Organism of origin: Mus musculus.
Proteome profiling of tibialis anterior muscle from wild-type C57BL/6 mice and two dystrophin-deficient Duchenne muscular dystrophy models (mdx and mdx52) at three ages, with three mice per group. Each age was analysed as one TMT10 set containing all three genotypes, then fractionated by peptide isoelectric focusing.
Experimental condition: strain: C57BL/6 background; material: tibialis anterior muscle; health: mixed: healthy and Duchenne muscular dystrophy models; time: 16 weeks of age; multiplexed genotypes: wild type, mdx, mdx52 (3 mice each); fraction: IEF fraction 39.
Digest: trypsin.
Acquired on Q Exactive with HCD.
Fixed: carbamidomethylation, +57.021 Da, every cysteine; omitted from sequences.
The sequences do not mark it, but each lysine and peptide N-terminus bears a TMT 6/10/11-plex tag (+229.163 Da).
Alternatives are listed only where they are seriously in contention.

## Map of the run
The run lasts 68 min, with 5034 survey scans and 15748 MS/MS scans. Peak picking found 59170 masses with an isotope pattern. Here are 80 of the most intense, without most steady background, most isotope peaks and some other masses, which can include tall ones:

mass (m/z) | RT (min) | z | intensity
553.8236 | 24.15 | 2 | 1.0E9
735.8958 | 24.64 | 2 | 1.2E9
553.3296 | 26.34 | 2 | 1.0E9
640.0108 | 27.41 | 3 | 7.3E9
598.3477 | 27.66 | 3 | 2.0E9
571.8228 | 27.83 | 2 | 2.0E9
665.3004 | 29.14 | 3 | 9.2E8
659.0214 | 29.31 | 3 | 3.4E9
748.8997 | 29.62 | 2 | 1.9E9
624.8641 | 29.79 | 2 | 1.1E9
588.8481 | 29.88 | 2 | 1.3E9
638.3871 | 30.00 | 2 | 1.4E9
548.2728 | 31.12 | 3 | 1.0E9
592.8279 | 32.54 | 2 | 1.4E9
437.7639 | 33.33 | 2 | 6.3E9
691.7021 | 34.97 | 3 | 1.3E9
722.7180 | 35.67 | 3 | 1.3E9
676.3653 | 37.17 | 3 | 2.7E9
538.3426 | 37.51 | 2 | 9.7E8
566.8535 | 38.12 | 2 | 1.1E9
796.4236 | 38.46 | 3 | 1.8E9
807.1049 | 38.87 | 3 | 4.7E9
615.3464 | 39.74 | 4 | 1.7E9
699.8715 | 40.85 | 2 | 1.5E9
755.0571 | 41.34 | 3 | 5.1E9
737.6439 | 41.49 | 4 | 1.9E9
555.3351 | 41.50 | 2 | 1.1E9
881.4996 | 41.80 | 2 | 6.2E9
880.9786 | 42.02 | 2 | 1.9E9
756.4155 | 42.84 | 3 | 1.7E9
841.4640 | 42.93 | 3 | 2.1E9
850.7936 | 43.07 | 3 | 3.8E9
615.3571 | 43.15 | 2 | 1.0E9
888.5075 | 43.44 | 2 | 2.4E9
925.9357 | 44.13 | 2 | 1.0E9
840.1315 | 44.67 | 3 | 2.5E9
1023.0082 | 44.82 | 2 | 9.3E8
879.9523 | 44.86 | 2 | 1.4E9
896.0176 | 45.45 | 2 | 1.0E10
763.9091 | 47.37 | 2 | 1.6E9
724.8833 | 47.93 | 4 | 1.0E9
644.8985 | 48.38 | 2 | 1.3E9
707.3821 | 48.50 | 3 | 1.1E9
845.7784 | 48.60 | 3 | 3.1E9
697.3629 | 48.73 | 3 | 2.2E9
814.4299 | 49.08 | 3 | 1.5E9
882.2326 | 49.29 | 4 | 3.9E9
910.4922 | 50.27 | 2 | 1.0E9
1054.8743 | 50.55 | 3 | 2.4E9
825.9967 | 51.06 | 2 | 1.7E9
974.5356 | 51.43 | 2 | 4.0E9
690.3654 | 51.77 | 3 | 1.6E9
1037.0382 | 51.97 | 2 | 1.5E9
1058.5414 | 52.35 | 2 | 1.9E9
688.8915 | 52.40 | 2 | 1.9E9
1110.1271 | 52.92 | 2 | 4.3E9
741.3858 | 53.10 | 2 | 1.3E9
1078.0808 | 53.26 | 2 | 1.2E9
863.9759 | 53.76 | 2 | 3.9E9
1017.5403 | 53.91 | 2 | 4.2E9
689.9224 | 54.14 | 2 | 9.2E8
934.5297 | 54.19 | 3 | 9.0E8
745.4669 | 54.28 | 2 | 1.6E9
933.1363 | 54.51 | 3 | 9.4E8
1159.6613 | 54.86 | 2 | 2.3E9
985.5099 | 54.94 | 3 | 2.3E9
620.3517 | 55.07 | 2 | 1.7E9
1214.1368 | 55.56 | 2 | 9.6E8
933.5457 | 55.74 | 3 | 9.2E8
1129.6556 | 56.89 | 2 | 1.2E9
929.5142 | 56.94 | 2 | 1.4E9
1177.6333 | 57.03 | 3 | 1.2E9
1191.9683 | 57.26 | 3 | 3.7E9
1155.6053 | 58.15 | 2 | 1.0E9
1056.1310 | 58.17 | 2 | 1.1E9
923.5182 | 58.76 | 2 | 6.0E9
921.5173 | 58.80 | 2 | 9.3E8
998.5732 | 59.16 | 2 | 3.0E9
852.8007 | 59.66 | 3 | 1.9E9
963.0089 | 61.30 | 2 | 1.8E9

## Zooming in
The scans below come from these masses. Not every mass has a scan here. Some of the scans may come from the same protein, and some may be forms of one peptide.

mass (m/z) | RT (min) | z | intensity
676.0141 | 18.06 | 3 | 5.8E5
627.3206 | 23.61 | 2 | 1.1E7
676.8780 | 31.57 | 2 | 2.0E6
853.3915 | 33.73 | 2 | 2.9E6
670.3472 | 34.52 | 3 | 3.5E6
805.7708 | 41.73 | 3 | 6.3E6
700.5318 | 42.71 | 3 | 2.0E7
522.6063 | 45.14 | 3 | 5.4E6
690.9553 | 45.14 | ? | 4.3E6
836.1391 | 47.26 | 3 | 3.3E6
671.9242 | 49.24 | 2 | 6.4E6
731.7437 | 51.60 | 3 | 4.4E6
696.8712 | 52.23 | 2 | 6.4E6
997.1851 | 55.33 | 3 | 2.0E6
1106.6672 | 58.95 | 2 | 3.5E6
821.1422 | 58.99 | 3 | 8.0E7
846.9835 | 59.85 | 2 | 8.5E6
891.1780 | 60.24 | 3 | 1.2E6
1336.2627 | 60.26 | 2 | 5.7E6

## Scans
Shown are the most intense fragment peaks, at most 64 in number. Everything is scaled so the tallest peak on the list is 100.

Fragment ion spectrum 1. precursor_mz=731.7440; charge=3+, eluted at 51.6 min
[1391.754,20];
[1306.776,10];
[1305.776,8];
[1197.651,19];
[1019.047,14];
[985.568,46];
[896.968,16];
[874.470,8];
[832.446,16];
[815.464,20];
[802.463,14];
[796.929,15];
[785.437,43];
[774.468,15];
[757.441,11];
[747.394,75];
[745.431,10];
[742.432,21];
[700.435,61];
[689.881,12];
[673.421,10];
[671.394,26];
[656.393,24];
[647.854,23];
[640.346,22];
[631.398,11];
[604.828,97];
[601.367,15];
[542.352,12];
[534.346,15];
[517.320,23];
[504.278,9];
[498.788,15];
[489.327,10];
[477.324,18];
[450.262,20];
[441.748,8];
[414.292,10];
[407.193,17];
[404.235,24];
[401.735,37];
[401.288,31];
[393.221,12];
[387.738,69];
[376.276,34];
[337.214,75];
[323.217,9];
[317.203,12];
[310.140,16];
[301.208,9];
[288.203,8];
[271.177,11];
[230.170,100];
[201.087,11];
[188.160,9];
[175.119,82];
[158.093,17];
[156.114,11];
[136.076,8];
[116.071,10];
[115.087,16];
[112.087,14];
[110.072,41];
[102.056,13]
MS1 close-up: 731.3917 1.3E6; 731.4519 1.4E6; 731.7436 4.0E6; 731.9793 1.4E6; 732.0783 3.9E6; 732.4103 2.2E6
Rank 1: SSLREPPPDAVDVAELLR
Match confidence: secure, 99%
Assignments:
y1 175.119
y2 288.203
y3 401.288
y5 601.367
y6 700.435
y7 815.464
y9 985.568
y11 1197.651
y12++ 647.854
y13 1391.754
b1 317.203
b2 404.235
b3 517.320
b4 673.421
b4++ 337.214
b5 802.463
b5++ 401.735
b6++ 450.262
b7++ 498.788
b9++ 604.828
b10++ 640.346
b11++ 689.881
b12++ 747.394
b13++ 796.929
b14++ 832.446
b15++ 896.968
y1-NH3 158.093
y2-NH3 271.177
b4-NH3 656.393
b5-NH3 785.437
b5-NH3++ 393.221
b6-NH3++ 441.748
a3 489.327
a5 774.468
int(AE) 201.087
int(PPD) 310.140
int(PPPD) 407.193
immonium E 102.056
immonium R-NH3 112.087
intact tag 230.170

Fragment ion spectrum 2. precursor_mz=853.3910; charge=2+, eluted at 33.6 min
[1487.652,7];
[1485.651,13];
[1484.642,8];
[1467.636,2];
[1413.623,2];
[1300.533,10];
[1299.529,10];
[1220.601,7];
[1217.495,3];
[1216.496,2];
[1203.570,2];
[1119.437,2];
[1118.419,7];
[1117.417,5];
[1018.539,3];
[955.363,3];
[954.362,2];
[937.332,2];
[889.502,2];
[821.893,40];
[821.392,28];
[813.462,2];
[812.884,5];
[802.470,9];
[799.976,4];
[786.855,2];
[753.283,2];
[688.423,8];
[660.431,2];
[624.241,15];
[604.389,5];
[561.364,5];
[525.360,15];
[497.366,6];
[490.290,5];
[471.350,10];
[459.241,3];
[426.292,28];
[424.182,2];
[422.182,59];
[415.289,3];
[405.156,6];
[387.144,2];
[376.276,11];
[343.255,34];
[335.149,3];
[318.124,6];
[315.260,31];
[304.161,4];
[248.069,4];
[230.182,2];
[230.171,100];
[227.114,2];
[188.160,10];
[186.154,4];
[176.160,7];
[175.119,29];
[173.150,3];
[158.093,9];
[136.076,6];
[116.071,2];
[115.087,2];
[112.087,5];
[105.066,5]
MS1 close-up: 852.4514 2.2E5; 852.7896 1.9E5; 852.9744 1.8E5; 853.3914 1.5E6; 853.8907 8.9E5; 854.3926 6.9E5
Rank 1: LM[Oxidation]VYNSESDSCR
Match confidence: secure, 99%
Assignments:
y1 175.119
y2 335.149
y3 422.182
y5 624.241
y6 753.283
y8 954.362
y9 1117.417
y10 1216.496
b1 343.255
b2 490.290
y1-NH3 158.093
y2-NH3 318.124
y3-NH3 405.156
y8-NH3 937.332
y11-CH4SO 1299.529
b2-CH4SO 426.292
b3-CH4SO 525.360
b4-CH4SO 688.423
b5-CH4SO 802.470
b6-CH4SO 889.502
b7-CH4SO 1018.539
b9-CH4SO 1220.601
a1 315.260
a3 561.364
p-CH4SO++ 821.392
immonium R-NH3 112.087
immonium Y 136.076
intact tag 230.171
p-CH4SO++ M+1 821.893
y8 M+1 955.363
y9 M+1 1118.419
y10 M+1 1217.495
y11-CH4SO M+1 1300.533

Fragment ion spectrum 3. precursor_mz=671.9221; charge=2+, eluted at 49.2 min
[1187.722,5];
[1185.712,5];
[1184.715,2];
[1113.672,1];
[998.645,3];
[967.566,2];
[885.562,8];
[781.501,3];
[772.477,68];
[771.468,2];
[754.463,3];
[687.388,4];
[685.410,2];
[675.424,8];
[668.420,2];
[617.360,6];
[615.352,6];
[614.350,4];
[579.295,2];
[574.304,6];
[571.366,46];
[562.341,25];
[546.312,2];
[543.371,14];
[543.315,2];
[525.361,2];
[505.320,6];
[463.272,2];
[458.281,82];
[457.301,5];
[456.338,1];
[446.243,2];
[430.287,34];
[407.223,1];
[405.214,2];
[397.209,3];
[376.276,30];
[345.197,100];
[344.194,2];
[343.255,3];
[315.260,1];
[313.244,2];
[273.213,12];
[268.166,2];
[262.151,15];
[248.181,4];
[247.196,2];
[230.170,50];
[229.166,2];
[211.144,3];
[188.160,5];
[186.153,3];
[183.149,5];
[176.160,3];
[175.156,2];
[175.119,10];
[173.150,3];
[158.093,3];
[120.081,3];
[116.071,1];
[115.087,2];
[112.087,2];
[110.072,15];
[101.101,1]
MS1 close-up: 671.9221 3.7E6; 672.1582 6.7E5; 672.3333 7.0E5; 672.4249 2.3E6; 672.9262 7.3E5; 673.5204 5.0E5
Rank 1: DIIPLGEK
Match confidence: secure, 99%
Assignments:
y1 376.276
y2 505.320
y3 562.341
y4 675.424
y5 772.477
y6 885.562
y7 998.645
b1 345.197
b2 458.281
b3 571.366
b4 668.420
b5 781.501
b7 967.566
y5-H2O 754.463
a2 430.287
a3 543.371
int(IP-CO) 183.149
int(IP) 211.144
int(PLG) 268.166
int(PLGE) 397.209
intact tag 230.170

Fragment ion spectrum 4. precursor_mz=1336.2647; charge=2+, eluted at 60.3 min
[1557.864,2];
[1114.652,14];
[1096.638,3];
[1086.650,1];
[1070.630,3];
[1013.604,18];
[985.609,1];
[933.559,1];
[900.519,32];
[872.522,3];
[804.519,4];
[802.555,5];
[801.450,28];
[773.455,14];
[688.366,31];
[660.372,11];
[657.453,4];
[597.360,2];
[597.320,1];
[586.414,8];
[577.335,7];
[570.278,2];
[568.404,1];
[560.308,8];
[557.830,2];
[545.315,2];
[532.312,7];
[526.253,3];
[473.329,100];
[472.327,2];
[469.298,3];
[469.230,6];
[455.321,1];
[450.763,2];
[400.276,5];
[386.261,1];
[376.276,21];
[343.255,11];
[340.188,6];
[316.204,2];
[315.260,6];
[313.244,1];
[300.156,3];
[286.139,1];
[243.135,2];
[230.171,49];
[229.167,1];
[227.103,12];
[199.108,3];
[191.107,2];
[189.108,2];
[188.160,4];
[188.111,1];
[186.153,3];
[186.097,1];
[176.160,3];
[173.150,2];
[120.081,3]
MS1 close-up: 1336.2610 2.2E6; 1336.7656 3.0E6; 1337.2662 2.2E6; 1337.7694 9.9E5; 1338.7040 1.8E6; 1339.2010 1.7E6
Rank 1: LGCQIVLTPELEGVEFALPK
Match confidence: secure, 99%
Assignments:
y1 376.276
y2 473.329
y3 586.414
y4 657.453
y5 804.519
y6 933.559
y12 1557.864
b1 343.255
b2 400.276
b3 560.308
b4 688.366
b5 801.450
b6 900.519
b7 1013.604
b8 1114.652
y2-H2O 455.321
y3-H2O 568.404
b8-H2O 1096.638
a1 315.260
a3 532.312
a4 660.372
a5 773.455
a6 872.522
a7 985.609
a8 1086.650
int(TP) 199.108
int(PE) 227.103
int(EL) 243.135
int(EGV) 286.139
int(LEG) 300.156
int(PEL) 340.188
int(PELE) 469.230
int(PELEG) 526.253
immonium F 120.081
intact tag 230.171

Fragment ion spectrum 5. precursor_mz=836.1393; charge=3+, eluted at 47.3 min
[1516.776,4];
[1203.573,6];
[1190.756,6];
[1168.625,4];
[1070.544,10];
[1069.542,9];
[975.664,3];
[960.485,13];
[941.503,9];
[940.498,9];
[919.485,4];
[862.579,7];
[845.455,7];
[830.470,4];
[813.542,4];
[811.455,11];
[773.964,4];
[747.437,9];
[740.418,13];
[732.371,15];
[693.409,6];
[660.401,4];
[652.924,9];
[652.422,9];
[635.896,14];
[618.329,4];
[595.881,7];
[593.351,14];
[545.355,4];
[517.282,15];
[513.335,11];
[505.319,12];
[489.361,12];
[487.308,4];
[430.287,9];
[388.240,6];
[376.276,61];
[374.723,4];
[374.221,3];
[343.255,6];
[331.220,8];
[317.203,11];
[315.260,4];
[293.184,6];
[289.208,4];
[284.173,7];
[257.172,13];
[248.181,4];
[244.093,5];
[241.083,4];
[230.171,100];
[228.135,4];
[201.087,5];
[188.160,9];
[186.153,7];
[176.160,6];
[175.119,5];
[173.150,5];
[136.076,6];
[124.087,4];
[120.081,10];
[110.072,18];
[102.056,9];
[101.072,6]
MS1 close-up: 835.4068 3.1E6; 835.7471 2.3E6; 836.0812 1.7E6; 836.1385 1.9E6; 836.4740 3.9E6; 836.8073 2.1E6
Rank 1: SAETNIDQDITNLKEK
Match confidence: secure, 99%
Assignments:
y1 376.276
y2 505.319
y3 862.579
y4 975.664
y5++ 545.355
y6 1190.756
y6++ 595.881
y7++ 652.422
y9++ 773.964
b1 317.203
b2 388.240
b3 517.282
b4 618.329
b5 732.371
b6 845.455
b7 960.485
b9 1203.573
y2-H2O 487.308
a1 289.208
p-NH3+++ 830.470
immonium Q 101.072
immonium E 102.056
intact tag 230.171
y7++ M+1 652.924

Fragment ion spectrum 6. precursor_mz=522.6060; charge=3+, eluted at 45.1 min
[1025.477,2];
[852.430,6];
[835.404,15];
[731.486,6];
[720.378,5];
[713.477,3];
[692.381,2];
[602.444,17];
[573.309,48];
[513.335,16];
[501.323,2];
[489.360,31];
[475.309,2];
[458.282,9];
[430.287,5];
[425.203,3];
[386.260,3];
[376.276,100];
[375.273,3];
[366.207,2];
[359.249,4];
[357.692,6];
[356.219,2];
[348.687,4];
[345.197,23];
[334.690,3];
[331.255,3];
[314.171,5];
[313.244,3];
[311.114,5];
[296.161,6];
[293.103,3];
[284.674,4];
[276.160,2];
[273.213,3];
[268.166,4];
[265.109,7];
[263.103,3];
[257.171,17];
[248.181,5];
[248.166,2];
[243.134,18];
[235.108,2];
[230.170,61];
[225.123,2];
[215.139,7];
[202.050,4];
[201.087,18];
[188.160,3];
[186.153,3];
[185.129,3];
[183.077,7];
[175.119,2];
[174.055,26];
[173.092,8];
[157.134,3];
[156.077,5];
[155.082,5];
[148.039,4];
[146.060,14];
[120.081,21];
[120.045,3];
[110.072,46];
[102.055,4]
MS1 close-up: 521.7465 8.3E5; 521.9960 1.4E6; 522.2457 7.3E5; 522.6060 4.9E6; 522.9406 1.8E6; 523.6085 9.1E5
Rank 1: DLDFDW[Dioxidation]HK
Match confidence: probable, 90%
Assignments:
y1 376.276
y2 513.335
y2++ 257.171
y3++ 366.207
b1 345.197
b2 458.282
b3 573.309
b4 720.378
b5 835.404
y1-NH3 359.249
y3-NH3++ 357.692
a2 430.287
a4 692.381
int(DF-CO) 235.108
int(DF) 263.103
immonium H 110.072
immonium F 120.081
intact tag 230.170

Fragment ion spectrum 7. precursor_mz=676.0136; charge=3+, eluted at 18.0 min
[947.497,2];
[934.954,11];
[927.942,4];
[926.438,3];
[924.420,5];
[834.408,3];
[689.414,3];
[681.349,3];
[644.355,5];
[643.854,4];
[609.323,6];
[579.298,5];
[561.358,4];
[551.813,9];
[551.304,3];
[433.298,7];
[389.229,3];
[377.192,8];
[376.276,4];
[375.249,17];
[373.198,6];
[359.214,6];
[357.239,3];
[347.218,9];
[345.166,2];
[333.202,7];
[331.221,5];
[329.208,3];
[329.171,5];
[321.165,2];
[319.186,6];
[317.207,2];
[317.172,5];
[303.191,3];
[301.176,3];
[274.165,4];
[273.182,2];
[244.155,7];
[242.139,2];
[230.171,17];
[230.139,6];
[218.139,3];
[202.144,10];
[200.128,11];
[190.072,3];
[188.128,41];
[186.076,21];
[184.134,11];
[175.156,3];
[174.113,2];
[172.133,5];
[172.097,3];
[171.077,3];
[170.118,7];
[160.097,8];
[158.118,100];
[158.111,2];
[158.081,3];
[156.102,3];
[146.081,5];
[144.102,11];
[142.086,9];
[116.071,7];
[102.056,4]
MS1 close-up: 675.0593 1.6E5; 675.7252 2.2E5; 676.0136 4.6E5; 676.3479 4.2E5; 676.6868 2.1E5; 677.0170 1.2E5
Rank 1: EGYTEDREQQQGK
Match confidence: probable, 90%
Assignments:
y1 376.276
y2 433.298
y3 561.358
y4 689.414
y7++ 551.813
y8++ 609.323
y12++ 834.408
b1 359.214
b3 579.298
b6 924.420
a1 331.221
a3 551.304
immonium E 102.056
intact tag 230.171

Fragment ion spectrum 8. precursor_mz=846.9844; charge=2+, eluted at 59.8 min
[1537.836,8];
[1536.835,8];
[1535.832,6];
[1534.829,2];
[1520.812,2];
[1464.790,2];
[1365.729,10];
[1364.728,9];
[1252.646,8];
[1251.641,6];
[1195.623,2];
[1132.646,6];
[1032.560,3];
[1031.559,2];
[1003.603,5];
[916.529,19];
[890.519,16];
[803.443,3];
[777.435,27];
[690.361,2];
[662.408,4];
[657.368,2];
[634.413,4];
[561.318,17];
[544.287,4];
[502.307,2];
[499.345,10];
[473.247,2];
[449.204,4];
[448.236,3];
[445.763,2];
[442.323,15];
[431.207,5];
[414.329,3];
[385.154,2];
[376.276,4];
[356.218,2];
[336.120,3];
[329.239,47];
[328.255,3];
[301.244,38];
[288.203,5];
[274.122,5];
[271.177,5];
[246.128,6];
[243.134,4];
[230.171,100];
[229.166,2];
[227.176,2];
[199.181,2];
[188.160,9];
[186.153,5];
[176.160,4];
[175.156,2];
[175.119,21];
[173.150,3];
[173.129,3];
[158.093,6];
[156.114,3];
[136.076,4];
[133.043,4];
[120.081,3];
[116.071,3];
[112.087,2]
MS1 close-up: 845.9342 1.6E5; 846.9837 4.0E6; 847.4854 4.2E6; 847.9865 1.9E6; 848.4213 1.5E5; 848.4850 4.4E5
Rank 1: VLGYDLLELCLR
Match confidence: secure, 99%
Assignments:
y1 175.119
y2 288.203
y3 448.236
y4 561.318
y5 690.361
y6 803.443
y7 916.529
y8 1031.559
y10 1251.641
y11 1364.728
b1 329.239
b2 442.323
b3 499.345
b4 662.408
b5 777.435
b6 890.519
b7 1003.603
b8 1132.646
y1-NH3 158.093
y2-NH3 271.177
y3-NH3 431.207
y4-NH3 544.287
a1 301.244
a2 414.329
a4 634.413
int(LL-CO) 199.181
int(LL) 227.176
int(LE) 243.134
int(LC-CO) 246.128
int(LC) 274.122
int(GYD) 336.120
int(LLE) 356.218
int(LGYD) 449.204
immonium R-NH3 112.087
immonium C(cam) 133.043
immonium Y 136.076
intact tag 230.171
y8 M+1 1032.560
y10 M+1 1252.646
y11 M+1 1365.729

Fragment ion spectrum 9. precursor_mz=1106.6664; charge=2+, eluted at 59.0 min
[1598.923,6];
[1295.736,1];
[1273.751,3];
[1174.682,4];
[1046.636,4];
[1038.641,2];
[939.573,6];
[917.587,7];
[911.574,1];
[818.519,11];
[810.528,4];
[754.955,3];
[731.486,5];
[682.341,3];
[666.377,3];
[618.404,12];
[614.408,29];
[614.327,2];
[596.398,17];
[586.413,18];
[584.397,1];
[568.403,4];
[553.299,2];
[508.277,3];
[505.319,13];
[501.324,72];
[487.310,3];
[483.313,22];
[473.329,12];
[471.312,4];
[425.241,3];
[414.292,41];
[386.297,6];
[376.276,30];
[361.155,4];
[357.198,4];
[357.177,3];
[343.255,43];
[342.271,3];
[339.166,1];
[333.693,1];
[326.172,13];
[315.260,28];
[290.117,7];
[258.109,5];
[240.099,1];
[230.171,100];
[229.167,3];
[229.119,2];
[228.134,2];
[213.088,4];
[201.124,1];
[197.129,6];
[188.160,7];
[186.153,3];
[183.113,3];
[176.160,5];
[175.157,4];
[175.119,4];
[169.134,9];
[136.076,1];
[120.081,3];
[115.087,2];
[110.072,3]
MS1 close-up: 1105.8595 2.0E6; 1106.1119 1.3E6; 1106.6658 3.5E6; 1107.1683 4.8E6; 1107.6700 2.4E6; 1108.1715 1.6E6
Rank 1: IASLPVEVQEVSLLEK
Match confidence: secure, 99%
Assignments:
y1 376.276
y2 505.319
y3 618.404
y4 731.486
y5 818.519
y6 917.587
y7 1046.636
y8 1174.682
y9 1273.751
y12 1598.923
b1 343.255
b2 414.292
b3 501.324
b4 614.408
b6 810.528
b7 939.573
b8 1038.641
b10 1295.736
y2-H2O 487.310
b3-H2O 483.313
b4-H2O 596.398
a1 315.260
a2 386.297
a3 473.329
a4 586.413
a7 911.574
int(PV-CO) 169.134
int(SL-H2O) 183.113
int(PV) 197.129
int(SL) 201.124
int(VQ) 228.134
int(VE) 229.119
int(QE-H2O) 240.099
int(QE) 258.109
int(PVE) 326.172
int(EVQ-H2O) 339.166
int(EVQ) 357.177
int(PVEV) 425.241
int(PVEVQ) 553.299
int(PVEVQE) 682.341
intact tag 230.171

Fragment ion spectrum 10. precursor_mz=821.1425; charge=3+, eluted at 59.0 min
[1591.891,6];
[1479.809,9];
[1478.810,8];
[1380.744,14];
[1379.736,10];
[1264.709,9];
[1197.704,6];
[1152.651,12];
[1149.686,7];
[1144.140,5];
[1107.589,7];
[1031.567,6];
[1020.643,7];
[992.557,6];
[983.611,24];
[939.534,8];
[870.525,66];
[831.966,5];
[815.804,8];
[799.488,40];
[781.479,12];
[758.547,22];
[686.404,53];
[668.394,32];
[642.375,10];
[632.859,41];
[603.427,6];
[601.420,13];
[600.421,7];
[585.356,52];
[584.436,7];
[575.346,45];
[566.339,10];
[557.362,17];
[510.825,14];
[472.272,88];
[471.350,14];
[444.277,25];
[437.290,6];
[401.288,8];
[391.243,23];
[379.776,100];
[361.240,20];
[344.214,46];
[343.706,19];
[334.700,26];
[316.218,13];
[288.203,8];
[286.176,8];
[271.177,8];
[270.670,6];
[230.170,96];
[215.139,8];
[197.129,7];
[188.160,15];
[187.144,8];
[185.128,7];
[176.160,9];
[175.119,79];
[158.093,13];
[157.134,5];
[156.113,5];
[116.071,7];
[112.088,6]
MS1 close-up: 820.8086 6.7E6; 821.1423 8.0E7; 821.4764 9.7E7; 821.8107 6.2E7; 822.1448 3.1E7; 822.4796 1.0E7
Rank 1: NQITLALVDDEFDKLLR
Match confidence: secure, 99%
Assignments:
y1 175.119
y2 288.203
y3 401.288
y4 758.547
y4++ 379.776
y5++ 437.290
y6 1020.643
y6++ 510.825
y7 1149.686
y7++ 575.346
y8 1264.709
y8++ 632.859
y9 1379.736
y10 1478.810
y11 1591.891
y12++ 831.966
b1 344.214
b2 472.272
b3 585.356
b4 686.404
b5 799.488
b6 870.525
b7 983.611
b9 1197.704
y1-NH3 158.093
y2-NH3 271.177
y7-H2O++ 566.339
b4-H2O 668.394
b5-H2O 781.479
a1 316.218
a2 444.277
a3 557.362
int(LA-CO) 157.134
int(LA) 185.128
int(IT-CO) 187.144
int(IT-H2O) 197.129
int(IT) 215.139
int(TLA) 286.176
int(KL) 471.350
int(KLL) 584.436
immonium R-NH3 112.088
intact tag 230.170
y9 M+1 1380.744
y10 M+1 1479.809

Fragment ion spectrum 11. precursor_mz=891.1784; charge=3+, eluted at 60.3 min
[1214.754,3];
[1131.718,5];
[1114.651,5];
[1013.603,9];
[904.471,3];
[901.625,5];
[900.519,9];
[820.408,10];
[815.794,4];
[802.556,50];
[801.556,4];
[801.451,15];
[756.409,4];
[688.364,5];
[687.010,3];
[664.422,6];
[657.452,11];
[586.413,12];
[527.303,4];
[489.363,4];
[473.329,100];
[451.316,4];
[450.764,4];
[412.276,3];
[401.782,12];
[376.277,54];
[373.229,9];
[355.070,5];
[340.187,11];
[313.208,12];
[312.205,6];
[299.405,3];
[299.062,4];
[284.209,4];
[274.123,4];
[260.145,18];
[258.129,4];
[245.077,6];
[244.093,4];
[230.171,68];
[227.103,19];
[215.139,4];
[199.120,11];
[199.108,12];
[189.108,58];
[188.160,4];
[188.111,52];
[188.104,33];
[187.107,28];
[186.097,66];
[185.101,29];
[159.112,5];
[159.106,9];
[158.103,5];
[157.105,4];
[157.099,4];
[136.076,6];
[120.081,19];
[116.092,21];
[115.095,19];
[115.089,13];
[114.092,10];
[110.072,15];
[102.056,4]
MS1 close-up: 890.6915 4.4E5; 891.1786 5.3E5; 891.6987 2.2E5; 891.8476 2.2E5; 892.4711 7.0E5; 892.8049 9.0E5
Same neutral mass as scan 4, in a different charge state and at about the same time. The peaks in common include scan 4's b5, b6, b7, b8, y1, y2, y3 and y4.
Rank 1: LGCQIVLTPELEGVEFALPK
Match confidence: probable, 90%
Assignments:
y1 376.277
y2 473.329
y3 586.413
y4 657.452
b4 688.364
b5 801.451
b6 900.519
b7 1013.603
b8 1114.651
int(PEL) 340.187
immonium E 102.056
immonium F 120.081
intact tag 230.171

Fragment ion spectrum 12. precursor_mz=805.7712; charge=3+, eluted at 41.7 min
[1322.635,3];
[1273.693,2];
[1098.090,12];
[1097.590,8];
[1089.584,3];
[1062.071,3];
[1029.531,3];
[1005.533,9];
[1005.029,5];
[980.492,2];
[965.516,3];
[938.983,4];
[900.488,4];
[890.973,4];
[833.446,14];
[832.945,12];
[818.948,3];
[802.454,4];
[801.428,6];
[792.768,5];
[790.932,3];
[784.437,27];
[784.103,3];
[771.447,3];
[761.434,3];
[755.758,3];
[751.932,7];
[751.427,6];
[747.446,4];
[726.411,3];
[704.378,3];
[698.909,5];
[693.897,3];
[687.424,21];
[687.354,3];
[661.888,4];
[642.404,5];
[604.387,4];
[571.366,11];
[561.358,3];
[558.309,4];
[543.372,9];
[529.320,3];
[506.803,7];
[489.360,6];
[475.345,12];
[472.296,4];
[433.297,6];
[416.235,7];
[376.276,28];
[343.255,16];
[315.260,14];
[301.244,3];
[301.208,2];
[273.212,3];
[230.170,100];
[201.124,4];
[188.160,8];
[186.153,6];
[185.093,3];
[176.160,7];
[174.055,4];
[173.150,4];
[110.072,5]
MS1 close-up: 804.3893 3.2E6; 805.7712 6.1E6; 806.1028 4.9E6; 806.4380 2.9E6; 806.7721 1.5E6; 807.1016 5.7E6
Rank 1: unassigned

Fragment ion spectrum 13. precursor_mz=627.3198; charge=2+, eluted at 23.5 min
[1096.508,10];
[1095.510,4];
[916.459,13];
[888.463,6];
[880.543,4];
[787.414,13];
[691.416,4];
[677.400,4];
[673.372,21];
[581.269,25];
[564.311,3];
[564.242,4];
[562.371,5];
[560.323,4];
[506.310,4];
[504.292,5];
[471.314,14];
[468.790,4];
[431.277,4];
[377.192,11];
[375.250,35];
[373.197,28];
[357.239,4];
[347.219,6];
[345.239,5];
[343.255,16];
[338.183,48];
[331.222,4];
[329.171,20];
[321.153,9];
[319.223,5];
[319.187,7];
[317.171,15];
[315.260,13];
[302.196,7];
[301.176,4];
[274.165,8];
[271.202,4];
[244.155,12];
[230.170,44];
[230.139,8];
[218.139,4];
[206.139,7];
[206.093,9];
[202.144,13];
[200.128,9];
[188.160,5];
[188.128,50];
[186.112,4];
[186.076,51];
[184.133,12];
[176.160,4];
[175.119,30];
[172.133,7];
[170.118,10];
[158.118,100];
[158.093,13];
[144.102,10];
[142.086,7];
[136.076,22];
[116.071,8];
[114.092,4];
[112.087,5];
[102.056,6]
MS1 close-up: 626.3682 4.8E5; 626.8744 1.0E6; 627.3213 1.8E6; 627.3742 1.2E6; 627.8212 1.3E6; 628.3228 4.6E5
Rank 1: LQSDNEYR
Match confidence: secure, 99%
Assignments:
y1 175.119
y2 338.183
y4 581.269
b1 343.255
b2 471.314
b4 673.372
b5 787.414
b6 916.459
y1-NH3 158.093
y2-NH3 321.153
y4-NH3 564.242
a1 315.260
a6 888.463
immonium E 102.056
immonium R-NH3 112.087
immonium Y 136.076
intact tag 230.170

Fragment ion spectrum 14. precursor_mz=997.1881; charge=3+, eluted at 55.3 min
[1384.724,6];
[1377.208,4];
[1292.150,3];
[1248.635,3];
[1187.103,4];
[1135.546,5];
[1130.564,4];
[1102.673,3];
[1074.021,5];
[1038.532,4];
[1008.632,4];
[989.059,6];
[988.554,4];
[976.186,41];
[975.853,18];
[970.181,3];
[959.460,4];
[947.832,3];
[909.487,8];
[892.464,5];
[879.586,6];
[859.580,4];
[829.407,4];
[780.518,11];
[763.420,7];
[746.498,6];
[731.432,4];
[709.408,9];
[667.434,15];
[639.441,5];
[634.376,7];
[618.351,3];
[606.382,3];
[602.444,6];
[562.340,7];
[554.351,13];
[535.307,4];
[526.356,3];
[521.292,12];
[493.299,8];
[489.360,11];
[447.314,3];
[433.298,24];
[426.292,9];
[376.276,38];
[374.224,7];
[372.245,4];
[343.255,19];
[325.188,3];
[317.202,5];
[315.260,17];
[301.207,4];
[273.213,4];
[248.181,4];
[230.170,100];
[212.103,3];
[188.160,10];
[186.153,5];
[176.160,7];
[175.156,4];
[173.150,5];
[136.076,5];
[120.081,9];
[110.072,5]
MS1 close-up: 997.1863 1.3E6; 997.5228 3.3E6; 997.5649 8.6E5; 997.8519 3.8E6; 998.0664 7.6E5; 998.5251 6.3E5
Rank 1: LM[Oxidation]QLIVENFPSYRDEAEFEGK
Match confidence: secure, 99%
Assignments:
y1 376.276
y2 433.298
y3 562.340
y4 709.408
y6 909.487
y7 1038.532
y14++ 959.460
b1 343.255
b3 618.351
b4 731.432
y6-NH3 892.464
y8-H2O 1135.546
b2-CH4SO 426.292
b3-CH4SO 554.351
b4-CH4SO 667.434
b5-CH4SO 780.518
b6-CH4SO 879.586
b7-CH4SO 1008.632
a1 315.260
p-CH4SO+++ 975.853
immonium F 120.081
immonium Y 136.076
intact tag 230.170
p-CH4SO+++ M+1 976.186

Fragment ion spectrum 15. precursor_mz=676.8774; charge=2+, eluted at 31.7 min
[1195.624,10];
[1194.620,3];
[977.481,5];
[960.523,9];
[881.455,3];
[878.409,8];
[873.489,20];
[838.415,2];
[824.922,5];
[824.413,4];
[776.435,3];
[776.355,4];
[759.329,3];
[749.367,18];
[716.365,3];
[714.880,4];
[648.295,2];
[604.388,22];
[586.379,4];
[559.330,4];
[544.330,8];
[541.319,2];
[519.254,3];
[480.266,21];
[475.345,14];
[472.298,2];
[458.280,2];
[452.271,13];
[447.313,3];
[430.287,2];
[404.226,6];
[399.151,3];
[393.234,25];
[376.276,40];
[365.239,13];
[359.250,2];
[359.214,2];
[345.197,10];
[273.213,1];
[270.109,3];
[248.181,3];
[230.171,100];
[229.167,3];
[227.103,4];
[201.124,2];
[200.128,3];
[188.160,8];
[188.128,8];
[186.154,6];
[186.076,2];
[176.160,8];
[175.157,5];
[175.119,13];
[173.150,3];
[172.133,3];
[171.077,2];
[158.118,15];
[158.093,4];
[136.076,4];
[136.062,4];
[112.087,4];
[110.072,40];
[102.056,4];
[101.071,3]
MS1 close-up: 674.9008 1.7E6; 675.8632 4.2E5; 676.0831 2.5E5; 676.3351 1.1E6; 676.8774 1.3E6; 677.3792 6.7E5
Rank 1: YSPGDEVK
Match confidence: secure, 99%
Assignments:
y1 376.276
y2 475.345
y3 604.388
y5 776.435
y6 873.489
y7 960.523
b1 393.234
b2 480.266
b5 749.367
b6 878.409
b7 977.481
y1-NH3 359.250
y3-H2O 586.379
a1 365.239
a2 452.271
int(PGD) 270.109
int(PGDE) 399.151
immonium E 102.056
immonium Y 136.076
intact tag 230.171

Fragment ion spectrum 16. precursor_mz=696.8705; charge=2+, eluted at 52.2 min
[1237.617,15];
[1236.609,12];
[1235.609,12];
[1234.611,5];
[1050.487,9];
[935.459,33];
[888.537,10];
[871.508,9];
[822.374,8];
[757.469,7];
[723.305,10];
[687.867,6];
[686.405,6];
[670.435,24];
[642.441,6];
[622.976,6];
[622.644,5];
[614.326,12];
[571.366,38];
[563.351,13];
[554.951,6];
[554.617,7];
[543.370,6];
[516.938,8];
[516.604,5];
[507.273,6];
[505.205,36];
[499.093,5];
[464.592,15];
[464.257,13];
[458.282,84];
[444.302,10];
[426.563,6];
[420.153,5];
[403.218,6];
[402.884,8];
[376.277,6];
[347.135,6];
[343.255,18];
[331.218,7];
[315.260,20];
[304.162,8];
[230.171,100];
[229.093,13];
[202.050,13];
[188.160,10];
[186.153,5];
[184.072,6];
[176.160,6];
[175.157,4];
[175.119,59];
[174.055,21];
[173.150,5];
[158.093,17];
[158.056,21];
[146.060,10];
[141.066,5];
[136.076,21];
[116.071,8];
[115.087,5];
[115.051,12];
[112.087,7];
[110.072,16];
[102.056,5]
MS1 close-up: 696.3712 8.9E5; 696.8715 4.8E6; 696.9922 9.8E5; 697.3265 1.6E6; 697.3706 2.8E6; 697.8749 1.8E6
Rank 1: LDLVSNW[Dioxidation]ER
Match confidence: probable, 90%
Assignments:
y1 175.119
y2 304.162
y5 723.305
y6 822.374
y7 935.459
y8 1050.487
b1 343.255
b2 458.282
b3 571.366
b4 670.435
b5 757.469
b6 871.508
y1-NH3 158.093
y3-NH3 505.205
a1 315.260
a3 543.370
a4 642.441
p-H2O++ 687.867
int(SNW[Dioxidation]) 420.153
immonium E 102.056
immonium R-NH3 112.087
intact tag 230.171

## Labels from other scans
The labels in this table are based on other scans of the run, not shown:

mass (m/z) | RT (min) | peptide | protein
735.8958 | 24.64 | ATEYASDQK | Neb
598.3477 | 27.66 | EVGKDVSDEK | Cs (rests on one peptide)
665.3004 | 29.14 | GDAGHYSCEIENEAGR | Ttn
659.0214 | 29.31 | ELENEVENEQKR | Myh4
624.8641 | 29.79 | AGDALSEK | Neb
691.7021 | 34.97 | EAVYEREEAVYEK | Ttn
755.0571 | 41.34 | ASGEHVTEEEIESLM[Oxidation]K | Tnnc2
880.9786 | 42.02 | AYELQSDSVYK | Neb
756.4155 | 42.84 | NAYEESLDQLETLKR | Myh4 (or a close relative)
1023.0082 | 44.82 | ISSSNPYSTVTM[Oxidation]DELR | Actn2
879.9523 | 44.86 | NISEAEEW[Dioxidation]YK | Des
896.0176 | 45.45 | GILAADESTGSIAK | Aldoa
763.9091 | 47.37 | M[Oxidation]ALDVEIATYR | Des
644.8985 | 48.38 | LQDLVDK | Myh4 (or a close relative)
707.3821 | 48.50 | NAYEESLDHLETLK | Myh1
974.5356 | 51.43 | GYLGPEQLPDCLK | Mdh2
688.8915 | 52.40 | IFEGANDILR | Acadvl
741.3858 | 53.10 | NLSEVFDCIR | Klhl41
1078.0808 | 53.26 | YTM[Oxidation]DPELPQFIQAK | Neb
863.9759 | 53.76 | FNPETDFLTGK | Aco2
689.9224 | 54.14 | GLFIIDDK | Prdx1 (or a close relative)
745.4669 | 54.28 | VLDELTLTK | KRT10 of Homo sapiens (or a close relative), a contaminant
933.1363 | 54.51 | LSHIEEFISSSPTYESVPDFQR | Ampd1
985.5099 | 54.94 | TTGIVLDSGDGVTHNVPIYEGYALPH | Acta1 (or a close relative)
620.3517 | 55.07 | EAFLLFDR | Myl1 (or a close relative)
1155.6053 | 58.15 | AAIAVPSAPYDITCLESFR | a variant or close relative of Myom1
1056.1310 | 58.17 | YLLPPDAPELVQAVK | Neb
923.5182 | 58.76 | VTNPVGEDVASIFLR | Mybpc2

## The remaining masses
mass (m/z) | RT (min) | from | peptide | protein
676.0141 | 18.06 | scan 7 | EGYTEDREQQQGK | Nrap
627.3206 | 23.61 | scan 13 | LQSDNEYR | Nrap
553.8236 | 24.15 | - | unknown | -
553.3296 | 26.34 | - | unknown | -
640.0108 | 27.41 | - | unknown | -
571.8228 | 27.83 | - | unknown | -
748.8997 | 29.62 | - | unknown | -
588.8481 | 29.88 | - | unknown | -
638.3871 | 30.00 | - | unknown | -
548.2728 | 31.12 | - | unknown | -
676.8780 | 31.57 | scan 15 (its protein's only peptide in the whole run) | YSPGDEVK | Pdcd11 (rests on one peptide)
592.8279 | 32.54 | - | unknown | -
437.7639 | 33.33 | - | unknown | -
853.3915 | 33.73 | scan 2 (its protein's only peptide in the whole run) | LM[Oxidation]VYNSESDSCR | Gorasp1 (rests on one peptide)
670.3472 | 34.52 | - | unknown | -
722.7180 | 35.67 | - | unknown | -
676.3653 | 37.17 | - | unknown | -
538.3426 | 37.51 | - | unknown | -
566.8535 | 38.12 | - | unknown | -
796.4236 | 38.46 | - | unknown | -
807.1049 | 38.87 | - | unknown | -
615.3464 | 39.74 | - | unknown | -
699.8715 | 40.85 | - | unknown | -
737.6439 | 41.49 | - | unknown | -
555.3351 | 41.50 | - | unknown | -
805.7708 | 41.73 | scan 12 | unknown | -
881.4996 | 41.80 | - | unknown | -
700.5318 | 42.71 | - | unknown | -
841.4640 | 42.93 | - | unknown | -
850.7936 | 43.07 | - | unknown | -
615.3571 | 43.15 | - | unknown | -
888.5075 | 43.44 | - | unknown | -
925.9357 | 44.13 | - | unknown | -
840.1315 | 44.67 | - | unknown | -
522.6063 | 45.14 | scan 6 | DLDFDW[Dioxidation]HK | Dst
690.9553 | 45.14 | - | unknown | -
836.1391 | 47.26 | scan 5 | SAETNIDQDITNLKEK | Dst
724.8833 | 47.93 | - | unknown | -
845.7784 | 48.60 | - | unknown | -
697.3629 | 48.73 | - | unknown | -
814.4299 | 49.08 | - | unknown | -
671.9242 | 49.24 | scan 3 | DIIPLGEK | Spta1
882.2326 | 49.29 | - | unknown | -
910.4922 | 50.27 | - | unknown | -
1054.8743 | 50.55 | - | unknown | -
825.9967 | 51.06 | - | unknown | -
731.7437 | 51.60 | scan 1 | SSLREPPPDAVDVAELLR | Mcat
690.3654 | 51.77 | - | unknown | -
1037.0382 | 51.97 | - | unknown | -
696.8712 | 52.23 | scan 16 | LDLVSNW[Dioxidation]ER | Spta1
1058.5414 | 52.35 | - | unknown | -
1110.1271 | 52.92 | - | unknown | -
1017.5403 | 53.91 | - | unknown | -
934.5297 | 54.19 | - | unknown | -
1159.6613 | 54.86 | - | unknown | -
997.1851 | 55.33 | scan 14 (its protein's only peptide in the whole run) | LM[Oxidation]QLIVENFPSYRDEAEFEGK | QNG1 (rests on one peptide)
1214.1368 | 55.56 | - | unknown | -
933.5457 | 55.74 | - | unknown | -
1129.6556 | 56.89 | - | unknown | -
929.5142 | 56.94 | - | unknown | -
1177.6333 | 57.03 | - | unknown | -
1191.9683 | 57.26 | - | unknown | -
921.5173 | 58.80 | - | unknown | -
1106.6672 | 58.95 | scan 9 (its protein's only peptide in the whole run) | IASLPVEVQEVSLLEK | Rprd1a (rests on one peptide)
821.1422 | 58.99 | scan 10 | NQITLALVDDEFDKLLR | Myom3
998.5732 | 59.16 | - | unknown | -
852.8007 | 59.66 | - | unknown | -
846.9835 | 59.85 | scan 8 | VLGYDLLELCLR | Mcat
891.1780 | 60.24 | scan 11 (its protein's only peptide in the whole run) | LGCQIVLTPELEGVEFALPK | Fdx2 (rests on one peptide)
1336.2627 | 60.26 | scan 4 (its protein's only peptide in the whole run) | LGCQIVLTPELEGVEFALPK | Fdx2 (rests on one peptide)
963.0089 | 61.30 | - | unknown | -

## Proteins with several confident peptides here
- Scans 1 and 8: 2 peptides of Malonyl-CoA-acyl carrier protein transacylase, mitochondrial (Mcat, Q8R3F5). These scans cover residues 21-38 and 95-106 of its 381 residues.
- Scans 3 and 16: 2 peptides of Spectrin alpha chain, erythrocytic 1 (Spta1, P08032). These scans cover residues 344-352 and 1229-1236 of its 2415 residues.
- Scans 5 and 6: 2 peptides of Dystonin (Dst, Q91ZU6). These scans cover residues 1253-1260 and 6382-6397 of its 7393 residues.
- Scans 7 and 13: 2 peptides of Nebulin-related-anchoring protein (Nrap, Q80XB4). These scans cover residues 153-165 and 1580-1587 of its 1728 residues.